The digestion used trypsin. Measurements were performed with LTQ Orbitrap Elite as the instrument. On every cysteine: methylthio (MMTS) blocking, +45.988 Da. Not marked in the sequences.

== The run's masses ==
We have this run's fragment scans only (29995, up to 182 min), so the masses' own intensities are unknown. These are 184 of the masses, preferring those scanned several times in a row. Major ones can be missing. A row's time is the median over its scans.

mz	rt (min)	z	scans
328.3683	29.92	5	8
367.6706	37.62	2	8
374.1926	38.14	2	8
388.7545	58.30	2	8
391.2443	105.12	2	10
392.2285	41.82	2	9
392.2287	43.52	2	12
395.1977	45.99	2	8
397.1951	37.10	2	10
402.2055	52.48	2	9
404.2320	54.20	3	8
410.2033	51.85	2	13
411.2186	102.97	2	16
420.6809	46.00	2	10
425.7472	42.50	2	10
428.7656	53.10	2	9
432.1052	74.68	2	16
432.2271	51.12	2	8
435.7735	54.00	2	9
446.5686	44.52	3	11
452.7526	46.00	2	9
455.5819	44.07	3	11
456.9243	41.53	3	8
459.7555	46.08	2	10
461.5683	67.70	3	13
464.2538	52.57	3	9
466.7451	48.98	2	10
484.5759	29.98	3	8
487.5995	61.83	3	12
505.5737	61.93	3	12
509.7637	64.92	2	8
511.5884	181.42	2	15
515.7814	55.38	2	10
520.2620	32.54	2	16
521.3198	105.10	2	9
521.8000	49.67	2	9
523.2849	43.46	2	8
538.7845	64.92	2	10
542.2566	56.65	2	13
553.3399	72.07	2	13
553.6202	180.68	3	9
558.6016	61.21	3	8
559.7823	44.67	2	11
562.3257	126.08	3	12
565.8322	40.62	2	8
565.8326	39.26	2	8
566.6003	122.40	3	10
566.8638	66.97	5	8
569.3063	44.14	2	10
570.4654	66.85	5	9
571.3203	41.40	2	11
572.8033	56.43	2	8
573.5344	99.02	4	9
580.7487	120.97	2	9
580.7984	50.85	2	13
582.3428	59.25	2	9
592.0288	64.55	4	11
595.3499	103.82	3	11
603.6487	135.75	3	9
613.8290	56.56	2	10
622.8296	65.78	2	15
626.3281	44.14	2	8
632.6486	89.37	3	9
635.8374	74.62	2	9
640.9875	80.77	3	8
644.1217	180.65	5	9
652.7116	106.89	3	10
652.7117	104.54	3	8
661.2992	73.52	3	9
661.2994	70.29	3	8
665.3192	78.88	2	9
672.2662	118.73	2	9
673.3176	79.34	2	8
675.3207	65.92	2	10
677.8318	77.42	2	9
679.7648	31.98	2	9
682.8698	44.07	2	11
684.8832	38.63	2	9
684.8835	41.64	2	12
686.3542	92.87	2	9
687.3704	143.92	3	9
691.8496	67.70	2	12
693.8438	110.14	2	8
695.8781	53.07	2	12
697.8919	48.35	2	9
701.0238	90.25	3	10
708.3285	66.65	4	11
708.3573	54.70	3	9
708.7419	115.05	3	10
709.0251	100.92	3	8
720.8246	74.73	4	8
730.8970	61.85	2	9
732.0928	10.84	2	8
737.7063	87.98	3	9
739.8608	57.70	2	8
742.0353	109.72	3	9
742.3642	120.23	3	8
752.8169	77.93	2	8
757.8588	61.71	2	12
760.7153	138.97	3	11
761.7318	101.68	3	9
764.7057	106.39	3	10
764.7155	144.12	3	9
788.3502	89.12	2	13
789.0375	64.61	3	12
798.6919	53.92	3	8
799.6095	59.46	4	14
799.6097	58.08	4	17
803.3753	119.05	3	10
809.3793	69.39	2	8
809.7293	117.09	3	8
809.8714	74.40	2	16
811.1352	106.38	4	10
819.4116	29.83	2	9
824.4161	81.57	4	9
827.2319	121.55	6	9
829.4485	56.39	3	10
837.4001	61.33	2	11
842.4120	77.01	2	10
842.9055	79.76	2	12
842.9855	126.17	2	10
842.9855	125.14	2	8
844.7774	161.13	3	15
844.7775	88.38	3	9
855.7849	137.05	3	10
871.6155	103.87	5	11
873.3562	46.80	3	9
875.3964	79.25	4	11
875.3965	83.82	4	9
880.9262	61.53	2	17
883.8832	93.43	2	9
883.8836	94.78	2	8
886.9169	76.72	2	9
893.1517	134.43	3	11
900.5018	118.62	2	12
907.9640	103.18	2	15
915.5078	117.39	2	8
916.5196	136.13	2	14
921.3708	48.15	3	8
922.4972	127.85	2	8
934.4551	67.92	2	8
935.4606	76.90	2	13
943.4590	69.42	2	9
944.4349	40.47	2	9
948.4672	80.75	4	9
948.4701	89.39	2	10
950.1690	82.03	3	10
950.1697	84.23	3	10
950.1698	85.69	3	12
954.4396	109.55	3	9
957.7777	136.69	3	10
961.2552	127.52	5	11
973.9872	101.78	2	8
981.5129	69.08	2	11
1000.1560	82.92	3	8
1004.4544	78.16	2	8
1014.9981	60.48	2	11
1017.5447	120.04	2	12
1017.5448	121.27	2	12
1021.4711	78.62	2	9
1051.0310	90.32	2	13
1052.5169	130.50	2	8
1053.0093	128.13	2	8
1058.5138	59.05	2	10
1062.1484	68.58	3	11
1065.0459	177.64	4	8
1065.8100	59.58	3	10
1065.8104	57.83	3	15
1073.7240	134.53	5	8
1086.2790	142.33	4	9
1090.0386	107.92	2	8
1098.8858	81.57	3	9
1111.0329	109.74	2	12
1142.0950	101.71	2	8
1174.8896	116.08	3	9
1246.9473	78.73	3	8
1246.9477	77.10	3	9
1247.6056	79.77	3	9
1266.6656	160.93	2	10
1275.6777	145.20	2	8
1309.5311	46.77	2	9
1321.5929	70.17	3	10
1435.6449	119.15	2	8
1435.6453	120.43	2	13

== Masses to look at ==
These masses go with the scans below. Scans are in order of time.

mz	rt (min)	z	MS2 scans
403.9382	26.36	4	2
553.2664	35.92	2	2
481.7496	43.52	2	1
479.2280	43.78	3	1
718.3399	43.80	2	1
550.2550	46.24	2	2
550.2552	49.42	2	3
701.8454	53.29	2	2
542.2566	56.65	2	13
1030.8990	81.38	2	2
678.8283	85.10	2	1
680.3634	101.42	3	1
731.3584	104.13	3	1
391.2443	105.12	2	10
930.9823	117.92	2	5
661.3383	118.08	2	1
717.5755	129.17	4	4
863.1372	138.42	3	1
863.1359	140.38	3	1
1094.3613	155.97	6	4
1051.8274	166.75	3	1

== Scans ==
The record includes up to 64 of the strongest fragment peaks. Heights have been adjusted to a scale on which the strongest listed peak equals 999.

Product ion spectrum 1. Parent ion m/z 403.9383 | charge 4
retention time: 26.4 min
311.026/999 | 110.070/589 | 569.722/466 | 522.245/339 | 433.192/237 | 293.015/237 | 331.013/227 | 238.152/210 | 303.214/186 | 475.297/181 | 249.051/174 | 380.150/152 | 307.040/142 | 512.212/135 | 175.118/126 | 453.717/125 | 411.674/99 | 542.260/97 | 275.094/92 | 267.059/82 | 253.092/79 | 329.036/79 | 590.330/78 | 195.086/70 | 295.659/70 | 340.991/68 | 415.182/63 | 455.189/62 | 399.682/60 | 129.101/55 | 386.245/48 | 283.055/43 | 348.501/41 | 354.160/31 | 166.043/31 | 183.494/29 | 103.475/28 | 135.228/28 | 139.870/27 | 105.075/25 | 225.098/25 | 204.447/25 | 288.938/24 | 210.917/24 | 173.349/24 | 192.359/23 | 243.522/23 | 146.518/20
Fragment assignments: 110.070 H immonium; 175.118 y(1)+; 195.086 b(2)+; 225.098 internal-HD-CO; 238.152 y(4)++; 253.092 internal-HD; 303.214 y(2)+; 348.501 y(9)+++; 354.160 b(6)++; 380.150 b(10)+++; 386.245 y(3)-H2O+; 399.682 precursor-NH3++++; 411.674 b(7)++; 415.182 b(4)-H2O+; 433.192 b(4)+; 453.717 y(8)++; 455.189 b(8)++; 475.297 y(4)+; 512.212 b(9)++; 522.245 y(9)++; 569.722 b(10)++; 590.330 y(5)+
Leading candidate: HGTHHHDSNDATKR (secure)

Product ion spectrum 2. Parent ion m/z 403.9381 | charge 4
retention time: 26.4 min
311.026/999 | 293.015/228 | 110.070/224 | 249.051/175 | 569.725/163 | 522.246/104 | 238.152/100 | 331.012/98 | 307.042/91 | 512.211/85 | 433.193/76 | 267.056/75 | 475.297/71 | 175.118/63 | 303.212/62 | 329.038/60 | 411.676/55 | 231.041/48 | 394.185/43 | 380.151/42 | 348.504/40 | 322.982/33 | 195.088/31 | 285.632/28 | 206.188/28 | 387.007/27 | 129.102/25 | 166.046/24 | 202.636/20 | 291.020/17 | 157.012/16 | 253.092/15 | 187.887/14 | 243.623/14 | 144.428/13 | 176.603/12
Same precursor as scan 1 and at about the same time. Shared peaks include that scan's b(10)++, b(10)+++, y(1)+, y(2)+, y(4)+, y(4)++, y(9)++ and y(9)+++.
Fragment assignments: 110.070 H immonium; 175.118 y(1)+; 195.088 b(2)+; 202.636 y(3)++; 238.152 y(4)++; 285.632 b(5)++; 303.212 y(2)+; 348.504 y(9)+++; 380.151 b(10)+++; 394.185 y(10)+++; 411.676 b(7)++; 433.193 b(4)+; 475.297 y(4)+; 512.211 b(9)++; 522.246 y(9)++; 569.725 b(10)++
Leading candidate: HGTHHHDSNDATKR (secure)

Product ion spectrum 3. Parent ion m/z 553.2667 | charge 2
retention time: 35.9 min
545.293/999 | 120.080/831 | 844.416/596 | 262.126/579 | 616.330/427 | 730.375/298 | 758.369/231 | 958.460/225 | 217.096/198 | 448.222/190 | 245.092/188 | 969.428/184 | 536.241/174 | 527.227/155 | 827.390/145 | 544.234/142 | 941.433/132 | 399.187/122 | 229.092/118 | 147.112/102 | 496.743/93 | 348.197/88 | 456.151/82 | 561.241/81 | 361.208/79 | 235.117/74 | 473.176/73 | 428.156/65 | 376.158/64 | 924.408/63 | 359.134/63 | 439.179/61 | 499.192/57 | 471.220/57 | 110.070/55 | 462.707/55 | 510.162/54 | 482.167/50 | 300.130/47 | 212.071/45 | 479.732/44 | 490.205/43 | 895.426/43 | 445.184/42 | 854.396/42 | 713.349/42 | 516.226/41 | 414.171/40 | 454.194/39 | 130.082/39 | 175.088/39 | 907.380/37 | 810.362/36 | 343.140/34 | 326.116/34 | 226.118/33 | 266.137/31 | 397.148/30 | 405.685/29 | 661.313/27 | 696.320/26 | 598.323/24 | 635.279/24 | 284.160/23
Fragment assignments: 120.080 F immonium; 147.112 y(1)+; 229.092 internal-NN; 245.092 b(2)-NH3+; 284.160 internal-PSV; 300.130 internal-NNA; 359.134 b(3)-NH3+; 361.208 y(3)+; 376.158 b(3)+; 399.187 internal-PSVD; 414.171 internal-NNNA; 471.220 y(9)-NH3++; 473.176 b(4)-NH3+; 479.732 y(9)++; 490.205 b(4)+; 545.293 y(5)+; 561.241 b(5)+; 598.323 y(6)-H2O+; 616.330 y(6)+; 713.349 y(7)-NH3+; 730.375 y(7)+; 827.390 y(8)-NH3+; 844.416 y(8)+; 941.433 y(9)-NH3+; 958.460 y(9)+
Leading candidate: FNNNAPSVDK (secure)

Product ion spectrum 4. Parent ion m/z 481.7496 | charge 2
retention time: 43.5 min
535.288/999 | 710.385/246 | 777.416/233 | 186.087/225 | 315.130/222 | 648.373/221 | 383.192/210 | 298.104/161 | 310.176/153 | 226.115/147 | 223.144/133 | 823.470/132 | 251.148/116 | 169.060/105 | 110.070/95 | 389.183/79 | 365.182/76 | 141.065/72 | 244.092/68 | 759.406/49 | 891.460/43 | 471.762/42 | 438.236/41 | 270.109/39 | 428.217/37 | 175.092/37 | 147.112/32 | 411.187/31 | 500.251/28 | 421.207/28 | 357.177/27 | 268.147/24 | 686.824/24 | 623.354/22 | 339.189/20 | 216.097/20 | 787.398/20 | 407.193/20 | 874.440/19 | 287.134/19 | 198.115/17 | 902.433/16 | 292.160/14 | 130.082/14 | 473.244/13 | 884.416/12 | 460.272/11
Fragment assignments: 147.112 y(1)+; 169.060 b(2)-NH3+; 186.087 b(2)+; 216.097 internal-NE-CO; 244.092 internal-NE; 268.147 y(4)++; 287.134 a(3)+; 298.104 b(3)-NH3+; 310.176 y(2)+; 315.130 b(3)+; 357.177 internal-NEL; 389.183 internal-PQY; 411.187 b(4)-NH3+; 421.207 y(3)-NH3+; 428.217 b(4)+; 438.236 y(3)+; 473.244 precursor-NH3++; 535.288 y(4)+; 648.373 y(5)+; 759.406 y(6)-H2O+; 777.416 y(6)+; 874.440 y(7)-NH3+; 891.460 y(7)+
Leading candidate: ANELPQYK (secure)

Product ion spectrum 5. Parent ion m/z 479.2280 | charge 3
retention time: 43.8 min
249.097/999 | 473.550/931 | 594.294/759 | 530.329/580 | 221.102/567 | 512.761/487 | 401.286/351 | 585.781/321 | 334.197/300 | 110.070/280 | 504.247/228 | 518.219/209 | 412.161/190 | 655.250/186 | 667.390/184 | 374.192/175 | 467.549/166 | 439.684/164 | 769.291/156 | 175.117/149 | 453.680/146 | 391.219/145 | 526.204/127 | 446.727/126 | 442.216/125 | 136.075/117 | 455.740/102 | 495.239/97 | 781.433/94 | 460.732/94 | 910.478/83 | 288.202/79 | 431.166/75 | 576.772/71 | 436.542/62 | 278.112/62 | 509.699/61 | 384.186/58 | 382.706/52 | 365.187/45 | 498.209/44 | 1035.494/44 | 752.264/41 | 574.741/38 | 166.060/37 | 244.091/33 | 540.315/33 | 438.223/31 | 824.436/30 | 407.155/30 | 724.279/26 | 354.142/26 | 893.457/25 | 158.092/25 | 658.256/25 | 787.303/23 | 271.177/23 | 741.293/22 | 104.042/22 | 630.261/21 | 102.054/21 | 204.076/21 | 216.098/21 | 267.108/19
Fragment assignments: 102.054 E immonium; 110.070 H immonium; 136.075 Y immonium; 158.092 y(1)-NH3+; 175.117 y(1)+; 216.098 internal-NE-CO; 221.102 a(2)+; 244.091 internal-NE; 249.097 b(2)+; 267.108 internal-HE; 271.177 y(2)-NH3+; 278.112 internal-YN; 288.202 y(2)+; 334.197 y(5)++; 382.706 y(6)-NH3++; 391.219 y(6)++; 401.286 y(3)+; 407.155 internal-YNE; 412.161 b(3)+; 442.216 y(10)+++; 453.680 b(7)++; 455.740 y(7)++; 473.550 precursor-NH3+++; 498.209 a(4)+; 504.247 y(8)-NH3++; 512.761 y(8)++; 526.204 b(4)+; 530.329 y(4)+; 574.741 b(9)++; 585.781 y(9)-NH3++; 594.294 y(9)++; 655.250 b(5)+; 667.390 y(5)+; 741.293 a(6)+; 752.264 b(6)-NH3+; 769.291 b(6)+; 781.433 y(6)+; 910.478 y(7)+
Leading candidate: (pyro)-QHYNENHELLR (secure)

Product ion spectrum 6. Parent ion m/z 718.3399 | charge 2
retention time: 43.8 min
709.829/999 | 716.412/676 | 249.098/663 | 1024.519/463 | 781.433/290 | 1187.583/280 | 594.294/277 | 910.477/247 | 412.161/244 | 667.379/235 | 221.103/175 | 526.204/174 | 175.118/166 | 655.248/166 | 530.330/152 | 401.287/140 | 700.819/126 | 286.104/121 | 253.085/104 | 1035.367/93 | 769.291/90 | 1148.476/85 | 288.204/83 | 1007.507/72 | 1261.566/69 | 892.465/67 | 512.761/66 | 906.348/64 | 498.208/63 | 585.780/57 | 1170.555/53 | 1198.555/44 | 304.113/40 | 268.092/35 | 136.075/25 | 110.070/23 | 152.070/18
Same neutral mass as scan 5, at another charge and at about the same time. The peaks in common include scan 5's y(1)+, y(2)+, y(3)+, y(4)+, y(6)+, y(7)+, y(8)++ and y(9)++.
Fragment assignments: 110.070 H immonium; 136.075 Y immonium; 175.118 y(1)+; 221.103 a(2)+; 249.098 b(2)+; 288.204 y(2)+; 401.287 y(3)+; 412.161 b(3)+; 498.208 a(4)+; 512.761 y(8)++; 526.204 b(4)+; 530.330 y(4)+; 585.780 y(9)-NH3++; 594.294 y(9)++; 655.248 b(5)+; 709.829 precursor-NH3++; 769.291 b(6)+; 781.433 y(6)+; 892.465 y(7)-H2O+; 906.348 b(7)+; 910.477 y(7)+; 1024.519 y(8)+; 1148.476 b(9)+; 1170.555 y(9)-NH3+; 1187.583 y(9)+; 1261.566 b(10)+
Leading candidate: (pyro)-QHYNENHELLR (secure)

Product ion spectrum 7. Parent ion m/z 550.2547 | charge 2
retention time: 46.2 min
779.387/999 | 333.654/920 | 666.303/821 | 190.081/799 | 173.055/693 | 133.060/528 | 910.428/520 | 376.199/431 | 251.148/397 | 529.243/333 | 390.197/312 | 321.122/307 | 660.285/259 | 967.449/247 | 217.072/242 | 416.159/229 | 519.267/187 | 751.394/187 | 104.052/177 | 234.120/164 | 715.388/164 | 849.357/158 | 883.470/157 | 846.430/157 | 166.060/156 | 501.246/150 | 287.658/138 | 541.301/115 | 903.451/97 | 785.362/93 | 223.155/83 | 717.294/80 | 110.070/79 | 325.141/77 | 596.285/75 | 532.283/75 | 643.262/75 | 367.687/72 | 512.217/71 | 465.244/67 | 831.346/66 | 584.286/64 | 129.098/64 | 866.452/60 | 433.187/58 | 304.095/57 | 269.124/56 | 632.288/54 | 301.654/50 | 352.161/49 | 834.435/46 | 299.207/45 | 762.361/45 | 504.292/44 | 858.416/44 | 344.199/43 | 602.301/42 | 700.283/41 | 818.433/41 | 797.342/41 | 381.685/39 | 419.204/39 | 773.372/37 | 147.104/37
Fragment assignments: 104.052 M immonium; 110.070 H immonium; 133.060 y(1)+; 173.055 y(2)-NH3+; 190.081 y(2)+; 223.155 a(2)+; 251.148 b(2)+; 269.124 internal-PGN; 304.095 y(3)-NH3+; 321.122 y(3)+; 325.141 b(6)-NH3++; 333.654 b(6)++; 381.685 b(7)-NH3++; 390.197 b(7)++; 416.159 internal-PGNM(ox); 519.267 b(5)+; 529.243 internal-PGNM(ox)L; 602.301 b(6)-CH4SO+; 660.285 internal-PGNM(ox)LM; 666.303 b(6)+; 715.388 b(7)-CH4SO+; 751.394 a(7)+; 762.361 b(7)-NH3+; 779.387 b(7)+; 785.362 y(8)-CH4SO+; 846.430 b(8)-CH4SO+; 849.357 y(8)+; 903.451 b(9)-CH4SO+; 910.428 b(8)+; 967.449 b(9)+
Leading candidate: IHPGNM(ox)LMGN (probable)

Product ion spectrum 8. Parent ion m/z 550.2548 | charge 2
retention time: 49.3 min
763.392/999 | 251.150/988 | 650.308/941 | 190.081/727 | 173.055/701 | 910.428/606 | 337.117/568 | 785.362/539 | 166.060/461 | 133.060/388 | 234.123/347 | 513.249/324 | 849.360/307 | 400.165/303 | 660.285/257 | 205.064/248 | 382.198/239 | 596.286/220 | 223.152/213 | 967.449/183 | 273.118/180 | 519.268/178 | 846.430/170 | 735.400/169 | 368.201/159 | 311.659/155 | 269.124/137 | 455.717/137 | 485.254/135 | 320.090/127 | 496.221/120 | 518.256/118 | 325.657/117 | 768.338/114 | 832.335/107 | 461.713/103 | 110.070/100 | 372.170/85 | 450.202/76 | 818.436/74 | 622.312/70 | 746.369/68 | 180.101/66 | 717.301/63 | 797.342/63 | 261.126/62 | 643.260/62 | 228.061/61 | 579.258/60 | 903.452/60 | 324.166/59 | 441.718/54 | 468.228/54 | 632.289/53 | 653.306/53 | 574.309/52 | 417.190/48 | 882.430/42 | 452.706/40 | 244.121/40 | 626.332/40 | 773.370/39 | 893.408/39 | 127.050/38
Same precursor as scan 7, but 3 min later. A modification may sit on another residue here, which would move the fragments between the two sites. The peaks in common include that scan's b(2)+, b(5)+, b(8)+, b(9)+, y(1)+, y(2)+ and y(8)+.
Fragment assignments: 110.070 H immonium; 133.060 y(1)+; 173.055 y(2)-NH3+; 190.081 y(2)+; 205.064 internal-M(ox)G; 223.152 a(2)+; 251.150 b(2)+; 261.126 internal-LM(ox); 269.124 internal-PGN; 273.118 y(3)-CH4SO+; 320.090 y(3)-NH3+; 325.657 b(6)++; 337.117 y(3)+; 382.198 b(7)++; 400.165 internal-PGNM; 450.202 y(4)+; 455.717 b(8)++; 513.249 internal-PGNML; 518.256 precursor-CH4SO++; 519.268 b(5)+; 622.312 a(6)+; 650.308 b(6)+; 660.285 internal-PGNMLM(ox); 735.400 a(7)+; 746.369 b(7)-NH3+; 763.392 b(7)+; 785.362 y(8)-CH4SO+; 832.335 y(8)-NH3+; 846.430 b(8)-CH4SO+; 849.360 y(8)+; 882.430 a(8)+; 893.408 b(8)-NH3+; 903.452 b(9)-CH4SO+; 910.428 b(8)+; 967.449 b(9)+
Leading candidate: IHPGNMLM(ox)GN (secure)

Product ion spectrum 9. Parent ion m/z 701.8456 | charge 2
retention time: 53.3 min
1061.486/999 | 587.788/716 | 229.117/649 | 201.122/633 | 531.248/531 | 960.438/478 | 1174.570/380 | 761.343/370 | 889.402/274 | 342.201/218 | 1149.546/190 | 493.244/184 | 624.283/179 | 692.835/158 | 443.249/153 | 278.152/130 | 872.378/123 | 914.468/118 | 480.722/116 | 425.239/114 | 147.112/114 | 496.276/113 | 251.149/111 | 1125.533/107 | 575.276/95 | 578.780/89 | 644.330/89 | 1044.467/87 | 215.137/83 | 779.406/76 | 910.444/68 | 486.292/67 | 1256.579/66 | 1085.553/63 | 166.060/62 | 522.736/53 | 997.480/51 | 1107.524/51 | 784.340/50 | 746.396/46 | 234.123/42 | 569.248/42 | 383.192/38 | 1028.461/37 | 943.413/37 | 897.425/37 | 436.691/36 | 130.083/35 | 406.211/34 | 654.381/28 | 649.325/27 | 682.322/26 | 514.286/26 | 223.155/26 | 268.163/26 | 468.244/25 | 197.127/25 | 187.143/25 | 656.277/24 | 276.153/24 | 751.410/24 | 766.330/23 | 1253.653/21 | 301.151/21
Fragment assignments: 147.112 y(1)+; 187.143 internal-IT-CO; 197.127 internal-IT-H2O; 201.122 a(2)+; 215.137 internal-IT; 229.117 b(2)+; 278.152 y(2)+; 301.151 internal-TAQ; 342.201 b(3)+; 406.211 y(3)+; 425.239 b(4)-H2O+; 436.691 y(7)-NH3++; 443.249 b(4)+; 480.722 y(8)++; 486.292 a(5)+; 493.244 y(4)+; 496.276 b(5)-H2O+; 514.286 b(5)+; 522.736 y(9)-NH3++; 531.248 y(9)++; 578.780 y(10)-H2O++; 587.788 y(10)++; 624.283 y(5)+; 644.330 y(11)++; 692.835 precursor-H2O++; 751.410 a(7)+; 761.343 y(6)+; 779.406 b(7)+; 872.378 y(7)-NH3+; 889.402 y(7)+; 910.444 b(8)+; 943.413 y(8)-NH3+; 960.438 y(8)+; 997.480 b(9)+; 1044.467 y(9)-NH3+; 1061.486 y(9)+; 1107.524 b(10)-H2O+; 1125.533 b(10)+; 1174.570 y(10)+; 1256.579 b(11)+
Leading candidate: DIITAQHMSQMK (secure)

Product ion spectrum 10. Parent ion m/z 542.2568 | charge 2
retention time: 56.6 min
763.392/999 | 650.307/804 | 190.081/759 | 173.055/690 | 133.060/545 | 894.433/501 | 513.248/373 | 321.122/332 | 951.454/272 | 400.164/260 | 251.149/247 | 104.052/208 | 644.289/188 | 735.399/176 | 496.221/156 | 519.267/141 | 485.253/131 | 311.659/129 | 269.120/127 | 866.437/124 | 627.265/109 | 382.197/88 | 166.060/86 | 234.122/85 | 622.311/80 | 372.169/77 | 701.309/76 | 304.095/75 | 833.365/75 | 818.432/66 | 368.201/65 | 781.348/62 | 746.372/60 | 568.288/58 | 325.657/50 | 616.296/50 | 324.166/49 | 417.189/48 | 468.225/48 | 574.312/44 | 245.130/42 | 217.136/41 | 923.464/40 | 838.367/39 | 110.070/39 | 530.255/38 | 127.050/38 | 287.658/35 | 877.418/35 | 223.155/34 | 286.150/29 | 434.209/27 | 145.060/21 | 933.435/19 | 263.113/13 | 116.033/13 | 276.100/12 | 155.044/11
Compared with scan 7, this peptide measures about 16.00 Da lighter. The peaks in common include that scan's b(2)+, b(5)+, y(1)+, y(2)+ and y(3)+. Moved by the same mass, divided by the ion's charge: scan 7's b(6)+ to 650.307, b(6)++ to 325.657, b(7)+ to 763.392, b(7)++ to 382.197, b(8)+ to 894.433.
Fragment assignments: 104.052 M immonium; 110.070 H immonium; 116.033 y(1)-NH3+; 133.060 y(1)+; 173.055 y(2)-NH3+; 190.081 y(2)+; 217.136 internal-ML-CO; 223.155 a(2)+; 245.130 internal-ML; 251.149 b(2)+; 304.095 y(3)-NH3+; 321.122 y(3)+; 325.657 b(6)++; 382.197 b(7)++; 400.164 internal-PGNM; 434.209 y(4)+; 513.248 internal-PGNML; 519.267 b(5)+; 622.311 a(6)+; 644.289 internal-PGNMLM; 650.307 b(6)+; 735.399 a(7)+; 746.372 b(7)-NH3+; 763.392 b(7)+; 833.365 y(8)+; 866.437 a(8)+; 894.433 b(8)+; 923.464 a(9)+; 933.435 b(9)-H2O+; 951.454 b(9)+
Leading candidate: IHPGNMLMGN (secure)

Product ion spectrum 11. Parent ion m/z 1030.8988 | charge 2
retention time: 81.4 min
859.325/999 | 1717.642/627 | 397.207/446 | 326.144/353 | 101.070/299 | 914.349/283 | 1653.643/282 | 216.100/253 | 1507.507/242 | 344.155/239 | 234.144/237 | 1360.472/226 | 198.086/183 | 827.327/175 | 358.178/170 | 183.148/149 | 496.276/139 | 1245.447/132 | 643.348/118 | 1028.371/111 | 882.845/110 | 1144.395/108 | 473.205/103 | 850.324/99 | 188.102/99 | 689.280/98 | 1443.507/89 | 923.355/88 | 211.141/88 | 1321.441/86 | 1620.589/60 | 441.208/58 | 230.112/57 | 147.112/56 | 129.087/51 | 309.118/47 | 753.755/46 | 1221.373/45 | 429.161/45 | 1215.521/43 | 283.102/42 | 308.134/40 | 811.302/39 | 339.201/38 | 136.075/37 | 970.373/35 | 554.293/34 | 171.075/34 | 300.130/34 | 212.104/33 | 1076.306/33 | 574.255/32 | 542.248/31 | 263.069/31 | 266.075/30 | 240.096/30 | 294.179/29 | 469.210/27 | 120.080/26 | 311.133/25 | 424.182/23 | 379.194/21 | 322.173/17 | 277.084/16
Fragment assignments: none
Leading candidate: no reliable match

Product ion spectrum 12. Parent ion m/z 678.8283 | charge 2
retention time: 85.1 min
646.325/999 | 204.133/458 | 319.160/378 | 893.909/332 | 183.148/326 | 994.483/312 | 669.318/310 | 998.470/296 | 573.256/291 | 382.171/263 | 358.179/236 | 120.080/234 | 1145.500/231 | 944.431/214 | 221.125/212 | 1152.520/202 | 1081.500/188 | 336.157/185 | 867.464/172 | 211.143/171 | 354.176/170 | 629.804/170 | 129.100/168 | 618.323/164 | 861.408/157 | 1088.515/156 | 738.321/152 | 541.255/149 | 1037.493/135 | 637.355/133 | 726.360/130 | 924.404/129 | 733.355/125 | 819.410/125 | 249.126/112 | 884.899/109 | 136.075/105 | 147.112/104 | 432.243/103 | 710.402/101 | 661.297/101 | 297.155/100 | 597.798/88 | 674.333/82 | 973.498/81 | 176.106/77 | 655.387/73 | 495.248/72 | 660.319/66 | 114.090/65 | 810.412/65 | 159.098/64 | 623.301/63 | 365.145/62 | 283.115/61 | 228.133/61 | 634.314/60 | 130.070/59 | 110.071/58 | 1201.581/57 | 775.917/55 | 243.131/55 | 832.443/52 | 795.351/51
Fragment assignments: none
Leading candidate: not identified

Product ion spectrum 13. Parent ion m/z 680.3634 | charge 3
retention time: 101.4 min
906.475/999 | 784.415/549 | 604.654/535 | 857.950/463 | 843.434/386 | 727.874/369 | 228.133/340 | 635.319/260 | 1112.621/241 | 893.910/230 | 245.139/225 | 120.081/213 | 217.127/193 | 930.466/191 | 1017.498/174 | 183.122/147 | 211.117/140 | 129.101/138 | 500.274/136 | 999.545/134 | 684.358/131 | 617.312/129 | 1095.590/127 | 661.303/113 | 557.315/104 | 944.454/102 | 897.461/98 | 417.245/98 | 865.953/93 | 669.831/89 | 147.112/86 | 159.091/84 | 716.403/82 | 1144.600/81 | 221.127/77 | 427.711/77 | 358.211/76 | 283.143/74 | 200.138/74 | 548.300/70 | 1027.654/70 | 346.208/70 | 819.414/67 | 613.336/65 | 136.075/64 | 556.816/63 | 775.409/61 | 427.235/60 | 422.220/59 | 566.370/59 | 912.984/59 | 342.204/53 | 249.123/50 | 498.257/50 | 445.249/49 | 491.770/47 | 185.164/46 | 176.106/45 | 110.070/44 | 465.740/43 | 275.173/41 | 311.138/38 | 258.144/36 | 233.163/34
Fragment assignments: 110.070 H immonium; 120.081 F immonium; 129.101 y(1)-H2O+; 147.112 y(1)+; 159.091 W immonium; 200.138 a(2)+; 228.133 b(2)+; 258.144 y(2)-NH3+; 275.173 y(2)+; 346.208 y(3)+; 358.211 internal-PFL; 417.245 y(4)+; 548.300 y(9)++; 604.654 y(16)+++; 684.358 y(12)++; 716.403 y(6)+; 727.874 y(13)++; 775.409 y(14)-H2O++; 784.415 y(14)++; 857.950 y(15)++; 897.461 y(16)-H2O++; 906.475 y(16)++; 1095.590 y(9)+
Leading candidate: INPFLSSNAHIEIWAAQK (secure)

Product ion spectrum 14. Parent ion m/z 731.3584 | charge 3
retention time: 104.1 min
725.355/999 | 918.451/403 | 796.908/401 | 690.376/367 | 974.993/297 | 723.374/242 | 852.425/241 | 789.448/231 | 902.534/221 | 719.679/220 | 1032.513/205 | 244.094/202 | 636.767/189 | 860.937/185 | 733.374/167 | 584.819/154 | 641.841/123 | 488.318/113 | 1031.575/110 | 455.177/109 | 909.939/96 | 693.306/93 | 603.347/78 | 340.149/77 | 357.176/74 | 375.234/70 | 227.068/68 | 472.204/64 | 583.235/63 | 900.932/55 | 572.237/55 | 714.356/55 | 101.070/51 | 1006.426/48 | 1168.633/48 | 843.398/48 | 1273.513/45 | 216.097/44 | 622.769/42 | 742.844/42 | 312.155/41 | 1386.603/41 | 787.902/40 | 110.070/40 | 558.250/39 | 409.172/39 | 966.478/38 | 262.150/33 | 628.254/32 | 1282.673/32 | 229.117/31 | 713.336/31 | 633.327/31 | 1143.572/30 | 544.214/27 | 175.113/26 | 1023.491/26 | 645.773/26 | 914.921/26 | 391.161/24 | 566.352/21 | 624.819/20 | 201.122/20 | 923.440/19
Fragment assignments: 101.070 a(1)+; 110.070 H immonium; 201.122 internal-IS; 216.097 a(2)+; 227.068 b(2)-NH3+; 229.117 internal-DL; 244.094 b(2)+; 262.150 y(2)+; 340.149 b(3)-NH3+; 357.176 b(3)+; 375.234 y(3)+; 391.161 internal-DQF; 455.177 b(4)-NH3+; 472.204 b(4)+; 488.318 y(4)+; 544.214 internal-YNHE; 583.235 b(5)-NH3+; 584.819 y(10)++; 603.347 y(5)+; 633.327 y(11)-NH3++; 636.767 b(10)-H2O++; 641.841 y(11)++; 645.773 b(10)++; 690.376 y(6)+; 693.306 b(11)-H2O++; 723.374 y(12)++; 725.355 precursor-H2O+++; 742.844 b(12)-H2O++; 787.902 y(13)-H2O++; 789.448 y(7)+; 796.908 y(13)++; 852.425 y(14)-NH3++; 860.937 y(14)++; 902.534 y(8)+; 909.939 y(15)-NH3++; 918.451 y(15)++; 966.478 y(16)-NH3++; 974.993 y(16)++; 1006.426 b(8)-H2O+; 1031.575 y(9)+; 1032.513 y(17)++; 1168.633 y(10)+; 1273.513 b(10)-NH3+; 1282.673 y(11)+; 1386.603 b(11)-NH3+
Leading candidate: QDLDQFYNHELVSDIISR (secure)

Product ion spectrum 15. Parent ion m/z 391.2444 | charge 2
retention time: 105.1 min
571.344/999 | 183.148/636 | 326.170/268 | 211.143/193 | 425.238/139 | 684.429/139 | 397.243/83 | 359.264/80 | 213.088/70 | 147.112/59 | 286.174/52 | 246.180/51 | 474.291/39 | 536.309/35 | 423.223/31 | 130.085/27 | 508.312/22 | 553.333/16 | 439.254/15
Fragment assignments: 130.085 y(1)-NH3+; 147.112 y(1)+; 183.148 a(2)+; 211.143 b(2)+; 213.088 internal-PD; 246.180 y(2)+; 286.174 y(5)++; 326.170 internal-LPD; 359.264 y(3)+; 423.223 b(4)+; 425.238 internal-PDLV; 439.254 internal-LPDL; 474.291 y(4)+; 508.312 a(5)+; 536.309 b(5)+; 553.333 y(5)-H2O+; 571.344 y(5)+; 684.429 y(6)+
Leading candidate: PLPDLVK (secure)

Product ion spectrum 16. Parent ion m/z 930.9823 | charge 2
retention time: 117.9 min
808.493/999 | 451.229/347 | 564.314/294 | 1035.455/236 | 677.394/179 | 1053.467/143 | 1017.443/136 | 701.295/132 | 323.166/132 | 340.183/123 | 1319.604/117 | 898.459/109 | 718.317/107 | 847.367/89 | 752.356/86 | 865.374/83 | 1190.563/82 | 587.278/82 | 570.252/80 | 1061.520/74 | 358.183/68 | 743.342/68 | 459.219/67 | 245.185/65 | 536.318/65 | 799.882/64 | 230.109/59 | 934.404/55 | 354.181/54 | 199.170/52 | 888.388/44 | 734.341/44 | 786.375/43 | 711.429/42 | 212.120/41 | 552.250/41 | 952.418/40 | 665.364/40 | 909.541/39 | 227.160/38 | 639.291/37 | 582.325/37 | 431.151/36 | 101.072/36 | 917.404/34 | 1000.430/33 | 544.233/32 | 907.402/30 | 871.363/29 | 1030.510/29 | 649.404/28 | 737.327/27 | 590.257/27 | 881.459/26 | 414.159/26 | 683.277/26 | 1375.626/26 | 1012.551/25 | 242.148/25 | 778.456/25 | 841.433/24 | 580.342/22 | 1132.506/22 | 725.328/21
Fragment assignments: 101.072 a(1)+; 230.109 b(2)+; 242.148 internal-QL; 245.185 y(2)+; 451.229 internal-PPQQ; 459.219 b(4)+; 564.314 internal-PPQQL; 570.252 b(5)-NH3+; 580.342 internal-PQQLI; 587.278 b(5)+; 677.394 internal-PPQQLI; 701.295 b(6)-NH3+; 711.429 y(6)+; 718.317 b(6)+; 808.493 y(7)+; 847.367 b(7)-H2O+; 865.374 b(7)+; 909.541 y(8)+; 934.404 b(8)-H2O+; 952.418 b(8)+; 1035.455 b(9)-H2O+; 1053.467 b(9)+; 1132.506 b(10)-H2O+; 1375.626 b(12)+
Leading candidate: QTQTQMFSTPPQQLIL (secure)

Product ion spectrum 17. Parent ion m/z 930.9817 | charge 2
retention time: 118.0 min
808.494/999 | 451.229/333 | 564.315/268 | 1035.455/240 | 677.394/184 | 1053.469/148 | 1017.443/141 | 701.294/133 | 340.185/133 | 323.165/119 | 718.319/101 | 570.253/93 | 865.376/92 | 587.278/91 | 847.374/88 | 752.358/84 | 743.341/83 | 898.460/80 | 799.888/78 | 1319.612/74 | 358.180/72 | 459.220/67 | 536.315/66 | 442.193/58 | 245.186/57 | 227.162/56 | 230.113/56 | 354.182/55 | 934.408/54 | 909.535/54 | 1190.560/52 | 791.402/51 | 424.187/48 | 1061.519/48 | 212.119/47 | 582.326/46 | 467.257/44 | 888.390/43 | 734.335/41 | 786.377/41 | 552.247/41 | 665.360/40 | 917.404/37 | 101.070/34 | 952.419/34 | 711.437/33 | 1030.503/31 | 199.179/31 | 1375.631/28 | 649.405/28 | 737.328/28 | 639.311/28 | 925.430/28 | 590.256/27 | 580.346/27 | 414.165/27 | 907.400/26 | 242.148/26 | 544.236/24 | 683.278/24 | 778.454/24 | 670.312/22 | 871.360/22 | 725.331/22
Same precursor as scan 16 and at about the same time. The peaks in common include scan 16's b(6)+, b(8)+, b(9)+, b(12)+, y(2)+, y(6)+, y(7)+ and y(8)+.
Fragment assignments: 101.070 a(1)+; 230.113 b(2)+; 242.148 internal-QL; 245.186 y(2)+; 442.193 b(4)-NH3+; 451.229 internal-PPQQ; 459.220 b(4)+; 564.315 internal-PPQQL; 570.253 b(5)-NH3+; 580.346 internal-PQQLI; 587.278 b(5)+; 677.394 internal-PPQQLI; 701.294 b(6)-NH3+; 711.437 y(6)+; 718.319 b(6)+; 808.494 y(7)+; 847.374 b(7)-H2O+; 909.535 y(8)+; 934.408 b(8)-H2O+; 952.419 b(8)+; 1035.455 b(9)-H2O+; 1053.469 b(9)+; 1375.631 b(12)+
Leading candidate: QTQTQMFSTPPQQLIL (secure)

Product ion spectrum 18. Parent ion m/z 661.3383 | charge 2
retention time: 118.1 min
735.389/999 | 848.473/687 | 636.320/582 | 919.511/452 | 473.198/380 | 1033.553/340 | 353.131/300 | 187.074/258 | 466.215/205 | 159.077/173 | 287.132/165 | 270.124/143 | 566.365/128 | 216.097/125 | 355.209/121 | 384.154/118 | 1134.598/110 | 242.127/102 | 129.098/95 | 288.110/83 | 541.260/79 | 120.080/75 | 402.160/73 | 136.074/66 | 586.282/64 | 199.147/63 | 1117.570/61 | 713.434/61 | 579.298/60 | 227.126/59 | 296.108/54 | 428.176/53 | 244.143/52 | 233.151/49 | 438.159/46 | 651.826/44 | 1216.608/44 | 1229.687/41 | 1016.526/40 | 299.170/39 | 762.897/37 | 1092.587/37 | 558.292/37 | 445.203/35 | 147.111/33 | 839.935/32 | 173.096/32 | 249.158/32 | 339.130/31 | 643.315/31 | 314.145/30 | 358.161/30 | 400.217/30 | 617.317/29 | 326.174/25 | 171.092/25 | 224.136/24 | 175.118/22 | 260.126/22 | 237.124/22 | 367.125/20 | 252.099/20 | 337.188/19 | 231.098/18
Fragment assignments: 147.111 y(1)+; 159.077 a(2)+; 187.074 b(2)+; 216.097 internal-TN; 260.126 a(3)+; 296.108 y(2)+; 299.170 internal-NAI; 353.131 y(3)+; 384.154 b(4)-H2O+; 400.217 internal-TNAI; 402.160 b(4)+; 445.203 a(5)+; 466.215 y(4)+; 473.198 b(5)+; 558.292 a(6)+; 579.298 y(5)+; 586.282 b(6)+; 636.320 y(6)+; 651.826 precursor-H2O++; 735.389 y(7)+; 848.473 y(8)+; 919.511 y(9)+; 1016.526 y(10)-NH3+; 1033.553 y(10)+; 1117.570 y(11)-NH3+; 1134.598 y(11)+
Leading candidate: DATNAIVGLIGCK as its M+1 isotope (secure)

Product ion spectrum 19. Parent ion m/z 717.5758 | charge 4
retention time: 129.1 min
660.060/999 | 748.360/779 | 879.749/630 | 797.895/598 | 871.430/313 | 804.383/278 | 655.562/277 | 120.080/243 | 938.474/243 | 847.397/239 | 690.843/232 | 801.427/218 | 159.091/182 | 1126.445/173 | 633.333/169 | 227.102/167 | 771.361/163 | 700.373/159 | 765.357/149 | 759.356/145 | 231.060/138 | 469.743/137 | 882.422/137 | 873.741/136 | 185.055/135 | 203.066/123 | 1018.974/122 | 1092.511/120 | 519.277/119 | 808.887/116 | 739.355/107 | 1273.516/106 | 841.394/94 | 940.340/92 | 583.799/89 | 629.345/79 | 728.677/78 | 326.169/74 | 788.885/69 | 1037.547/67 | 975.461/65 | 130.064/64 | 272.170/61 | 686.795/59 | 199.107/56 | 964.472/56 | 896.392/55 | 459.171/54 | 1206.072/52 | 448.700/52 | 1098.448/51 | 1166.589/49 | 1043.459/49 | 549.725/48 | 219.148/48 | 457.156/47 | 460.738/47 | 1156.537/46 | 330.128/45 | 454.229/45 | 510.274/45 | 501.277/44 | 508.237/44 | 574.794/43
Fragment assignments: none
Leading candidate: none found

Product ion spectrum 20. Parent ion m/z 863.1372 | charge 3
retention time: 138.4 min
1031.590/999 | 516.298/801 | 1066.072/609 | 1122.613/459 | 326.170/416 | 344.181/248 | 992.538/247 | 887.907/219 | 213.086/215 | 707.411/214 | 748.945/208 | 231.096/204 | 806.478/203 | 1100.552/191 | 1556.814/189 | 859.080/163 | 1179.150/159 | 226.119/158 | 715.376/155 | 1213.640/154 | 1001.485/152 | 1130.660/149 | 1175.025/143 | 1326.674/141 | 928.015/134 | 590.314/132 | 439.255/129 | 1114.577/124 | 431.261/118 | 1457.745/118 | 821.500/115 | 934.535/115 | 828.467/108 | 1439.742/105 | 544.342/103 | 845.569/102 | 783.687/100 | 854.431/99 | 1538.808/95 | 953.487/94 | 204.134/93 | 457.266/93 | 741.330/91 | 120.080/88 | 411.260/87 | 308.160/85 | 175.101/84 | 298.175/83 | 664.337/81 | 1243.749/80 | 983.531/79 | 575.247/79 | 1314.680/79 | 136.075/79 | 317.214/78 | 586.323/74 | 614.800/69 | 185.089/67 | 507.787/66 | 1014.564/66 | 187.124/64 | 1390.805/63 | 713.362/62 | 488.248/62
Fragment assignments: 120.080 F immonium; 136.075 Y immonium; 204.134 y(2)+; 213.086 b(2)-H2O+; 226.119 internal-PQ; 231.096 b(2)+; 317.214 y(3)+; 326.170 b(3)-H2O+; 344.181 b(3)+; 431.261 y(4)+; 439.255 b(4)-H2O+; 457.266 b(4)+; 488.248 internal-PQVY; 507.787 y(9)-NH3++; 516.298 y(9)++; 544.342 y(5)+; 586.323 b(5)-H2O+; 707.411 y(6)+; 715.376 b(6)-H2O+; 806.478 y(7)+; 928.015 y(16)++; 934.535 y(8)+; 983.531 y(17)-H2O++; 992.538 y(17)++; 1014.564 y(9)-NH3+; 1031.590 y(9)+; 1066.072 y(18)++; 1122.613 y(19)++; 1130.660 y(10)+; 1179.150 y(20)++; 1243.749 y(11)+; 1390.805 y(12)+; 1439.742 b(12)-H2O+; 1457.745 b(12)+; 1538.808 b(13)-H2O+; 1556.814 b(13)+
Leading candidate: ETILFENVNHFLVPQVYLNIGK (secure)

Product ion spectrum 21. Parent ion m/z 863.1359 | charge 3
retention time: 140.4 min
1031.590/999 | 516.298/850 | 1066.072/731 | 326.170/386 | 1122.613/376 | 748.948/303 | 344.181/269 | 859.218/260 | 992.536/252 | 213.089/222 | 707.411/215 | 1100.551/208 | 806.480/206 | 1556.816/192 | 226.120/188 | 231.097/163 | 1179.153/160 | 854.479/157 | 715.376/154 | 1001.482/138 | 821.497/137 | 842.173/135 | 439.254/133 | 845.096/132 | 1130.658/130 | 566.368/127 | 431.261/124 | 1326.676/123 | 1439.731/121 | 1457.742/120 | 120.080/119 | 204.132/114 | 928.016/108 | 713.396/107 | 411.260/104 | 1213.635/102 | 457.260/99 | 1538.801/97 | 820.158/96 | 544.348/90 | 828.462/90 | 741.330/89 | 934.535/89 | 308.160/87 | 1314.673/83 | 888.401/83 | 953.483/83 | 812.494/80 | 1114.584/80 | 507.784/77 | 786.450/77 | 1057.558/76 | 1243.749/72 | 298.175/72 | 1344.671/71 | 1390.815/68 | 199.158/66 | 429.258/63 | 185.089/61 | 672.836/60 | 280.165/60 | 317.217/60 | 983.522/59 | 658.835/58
Same precursor as scan 20, but 2 min later. The peaks in common include that scan's y(10)+, y(11)+, y(12)+, y(16)++, y(17)++, y(18)++, y(19)++ and y(20)++.
Fragment assignments: 120.080 F immonium; 204.132 y(2)+; 213.089 b(2)-H2O+; 226.120 internal-PQ; 231.097 b(2)+; 317.217 y(3)+; 326.170 b(3)-H2O+; 344.181 b(3)+; 431.261 y(4)+; 439.254 b(4)-H2O+; 457.260 b(4)+; 507.784 y(9)-NH3++; 516.298 y(9)++; 544.348 y(5)+; 672.836 b(11)++; 707.411 y(6)+; 715.376 b(6)-H2O+; 806.480 y(7)+; 928.016 y(16)++; 934.535 y(8)+; 983.522 y(17)-H2O++; 992.536 y(17)++; 1031.590 y(9)+; 1057.558 y(18)-NH3++; 1066.072 y(18)++; 1122.613 y(19)++; 1130.658 y(10)+; 1179.153 y(20)++; 1243.749 y(11)+; 1344.671 b(11)+; 1390.815 y(12)+; 1439.731 b(12)-H2O+; 1457.742 b(12)+; 1538.801 b(13)-H2O+; 1556.816 b(13)+
Leading candidate: ETILFENVNHFLVPQVYLNIGK (secure)

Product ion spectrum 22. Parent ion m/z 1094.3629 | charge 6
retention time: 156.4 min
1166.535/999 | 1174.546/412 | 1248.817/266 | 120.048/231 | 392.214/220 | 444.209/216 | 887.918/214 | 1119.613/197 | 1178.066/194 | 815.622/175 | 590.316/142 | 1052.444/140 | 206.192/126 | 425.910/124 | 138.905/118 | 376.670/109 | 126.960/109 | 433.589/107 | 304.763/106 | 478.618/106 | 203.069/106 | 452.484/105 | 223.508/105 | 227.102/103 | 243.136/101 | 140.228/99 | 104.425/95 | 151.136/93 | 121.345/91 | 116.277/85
Fragment assignments: none
Leading candidate: unidentified

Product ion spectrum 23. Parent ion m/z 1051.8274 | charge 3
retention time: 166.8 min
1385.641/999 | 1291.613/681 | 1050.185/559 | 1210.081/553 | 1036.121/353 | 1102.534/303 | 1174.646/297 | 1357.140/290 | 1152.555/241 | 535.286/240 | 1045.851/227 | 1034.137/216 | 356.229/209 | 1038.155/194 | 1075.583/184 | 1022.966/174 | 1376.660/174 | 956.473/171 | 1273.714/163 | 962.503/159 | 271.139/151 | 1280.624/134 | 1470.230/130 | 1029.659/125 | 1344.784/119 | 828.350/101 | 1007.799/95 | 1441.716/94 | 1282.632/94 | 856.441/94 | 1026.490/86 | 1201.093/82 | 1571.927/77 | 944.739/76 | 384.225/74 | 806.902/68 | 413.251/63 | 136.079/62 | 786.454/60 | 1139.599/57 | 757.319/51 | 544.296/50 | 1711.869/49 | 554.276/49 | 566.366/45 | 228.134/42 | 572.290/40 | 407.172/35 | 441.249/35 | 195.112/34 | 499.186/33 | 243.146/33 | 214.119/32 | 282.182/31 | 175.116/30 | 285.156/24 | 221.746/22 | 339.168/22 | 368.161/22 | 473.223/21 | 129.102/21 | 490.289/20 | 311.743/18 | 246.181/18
Fragment assignments: 175.116 y(1)+; 214.119 b(3)+; 228.134 internal-GLG; 243.146 a(4)+; 271.139 b(4)+; 356.229 a(5)+; 384.225 b(5)+; 413.251 a(6)+; 441.249 b(6)+; 490.289 y(4)+; 544.296 a(7)+; 554.276 b(7)-H2O+; 572.290 b(7)+; 806.902 y(13)++; 956.473 y(16)++; 1045.851 precursor-H2O+++; 1102.534 y(18)++; 1201.093 y(20)-H2O++; 1210.081 y(20)++; 1280.624 y(10)+; 1291.613 y(21)++; 1357.140 y(22)++; 1376.660 y(23)-H2O++; 1385.641 y(23)++; 1711.869 y(14)+
Leading candidate: GGVGLGMYNTYESIVNFAHQSFQYALMR (probable)

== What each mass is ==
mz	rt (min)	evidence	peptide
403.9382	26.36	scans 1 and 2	HGTHHHDSNDATKR
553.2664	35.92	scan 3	FNNNAPSVDK
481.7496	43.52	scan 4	ANELPQYK
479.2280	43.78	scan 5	(pyro)-QHYNENHELLR
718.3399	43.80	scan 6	(pyro)-QHYNENHELLR
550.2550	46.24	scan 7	IHPGNM(ox)LMGN
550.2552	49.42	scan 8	IHPGNMLM(ox)GN
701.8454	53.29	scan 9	DIITAQHMSQMK
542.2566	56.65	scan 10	IHPGNMLMGN
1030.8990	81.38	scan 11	unassigned
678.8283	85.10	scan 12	unassigned
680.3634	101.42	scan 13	INPFLSSNAHIEIWAAQK
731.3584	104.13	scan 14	QDLDQFYNHELVSDIISR
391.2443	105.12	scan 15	PLPDLVK
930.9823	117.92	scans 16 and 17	QTQTQMFSTPPQQLIL
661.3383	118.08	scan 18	DATNAIVGLIGCK as its M+1 isotope
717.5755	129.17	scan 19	unassigned
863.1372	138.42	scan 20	ETILFENVNHFLVPQVYLNIGK
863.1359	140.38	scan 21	ETILFENVNHFLVPQVYLNIGK
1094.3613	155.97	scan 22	unassigned
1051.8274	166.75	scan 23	GGVGLGMYNTYESIVNFAHQSFQYALMR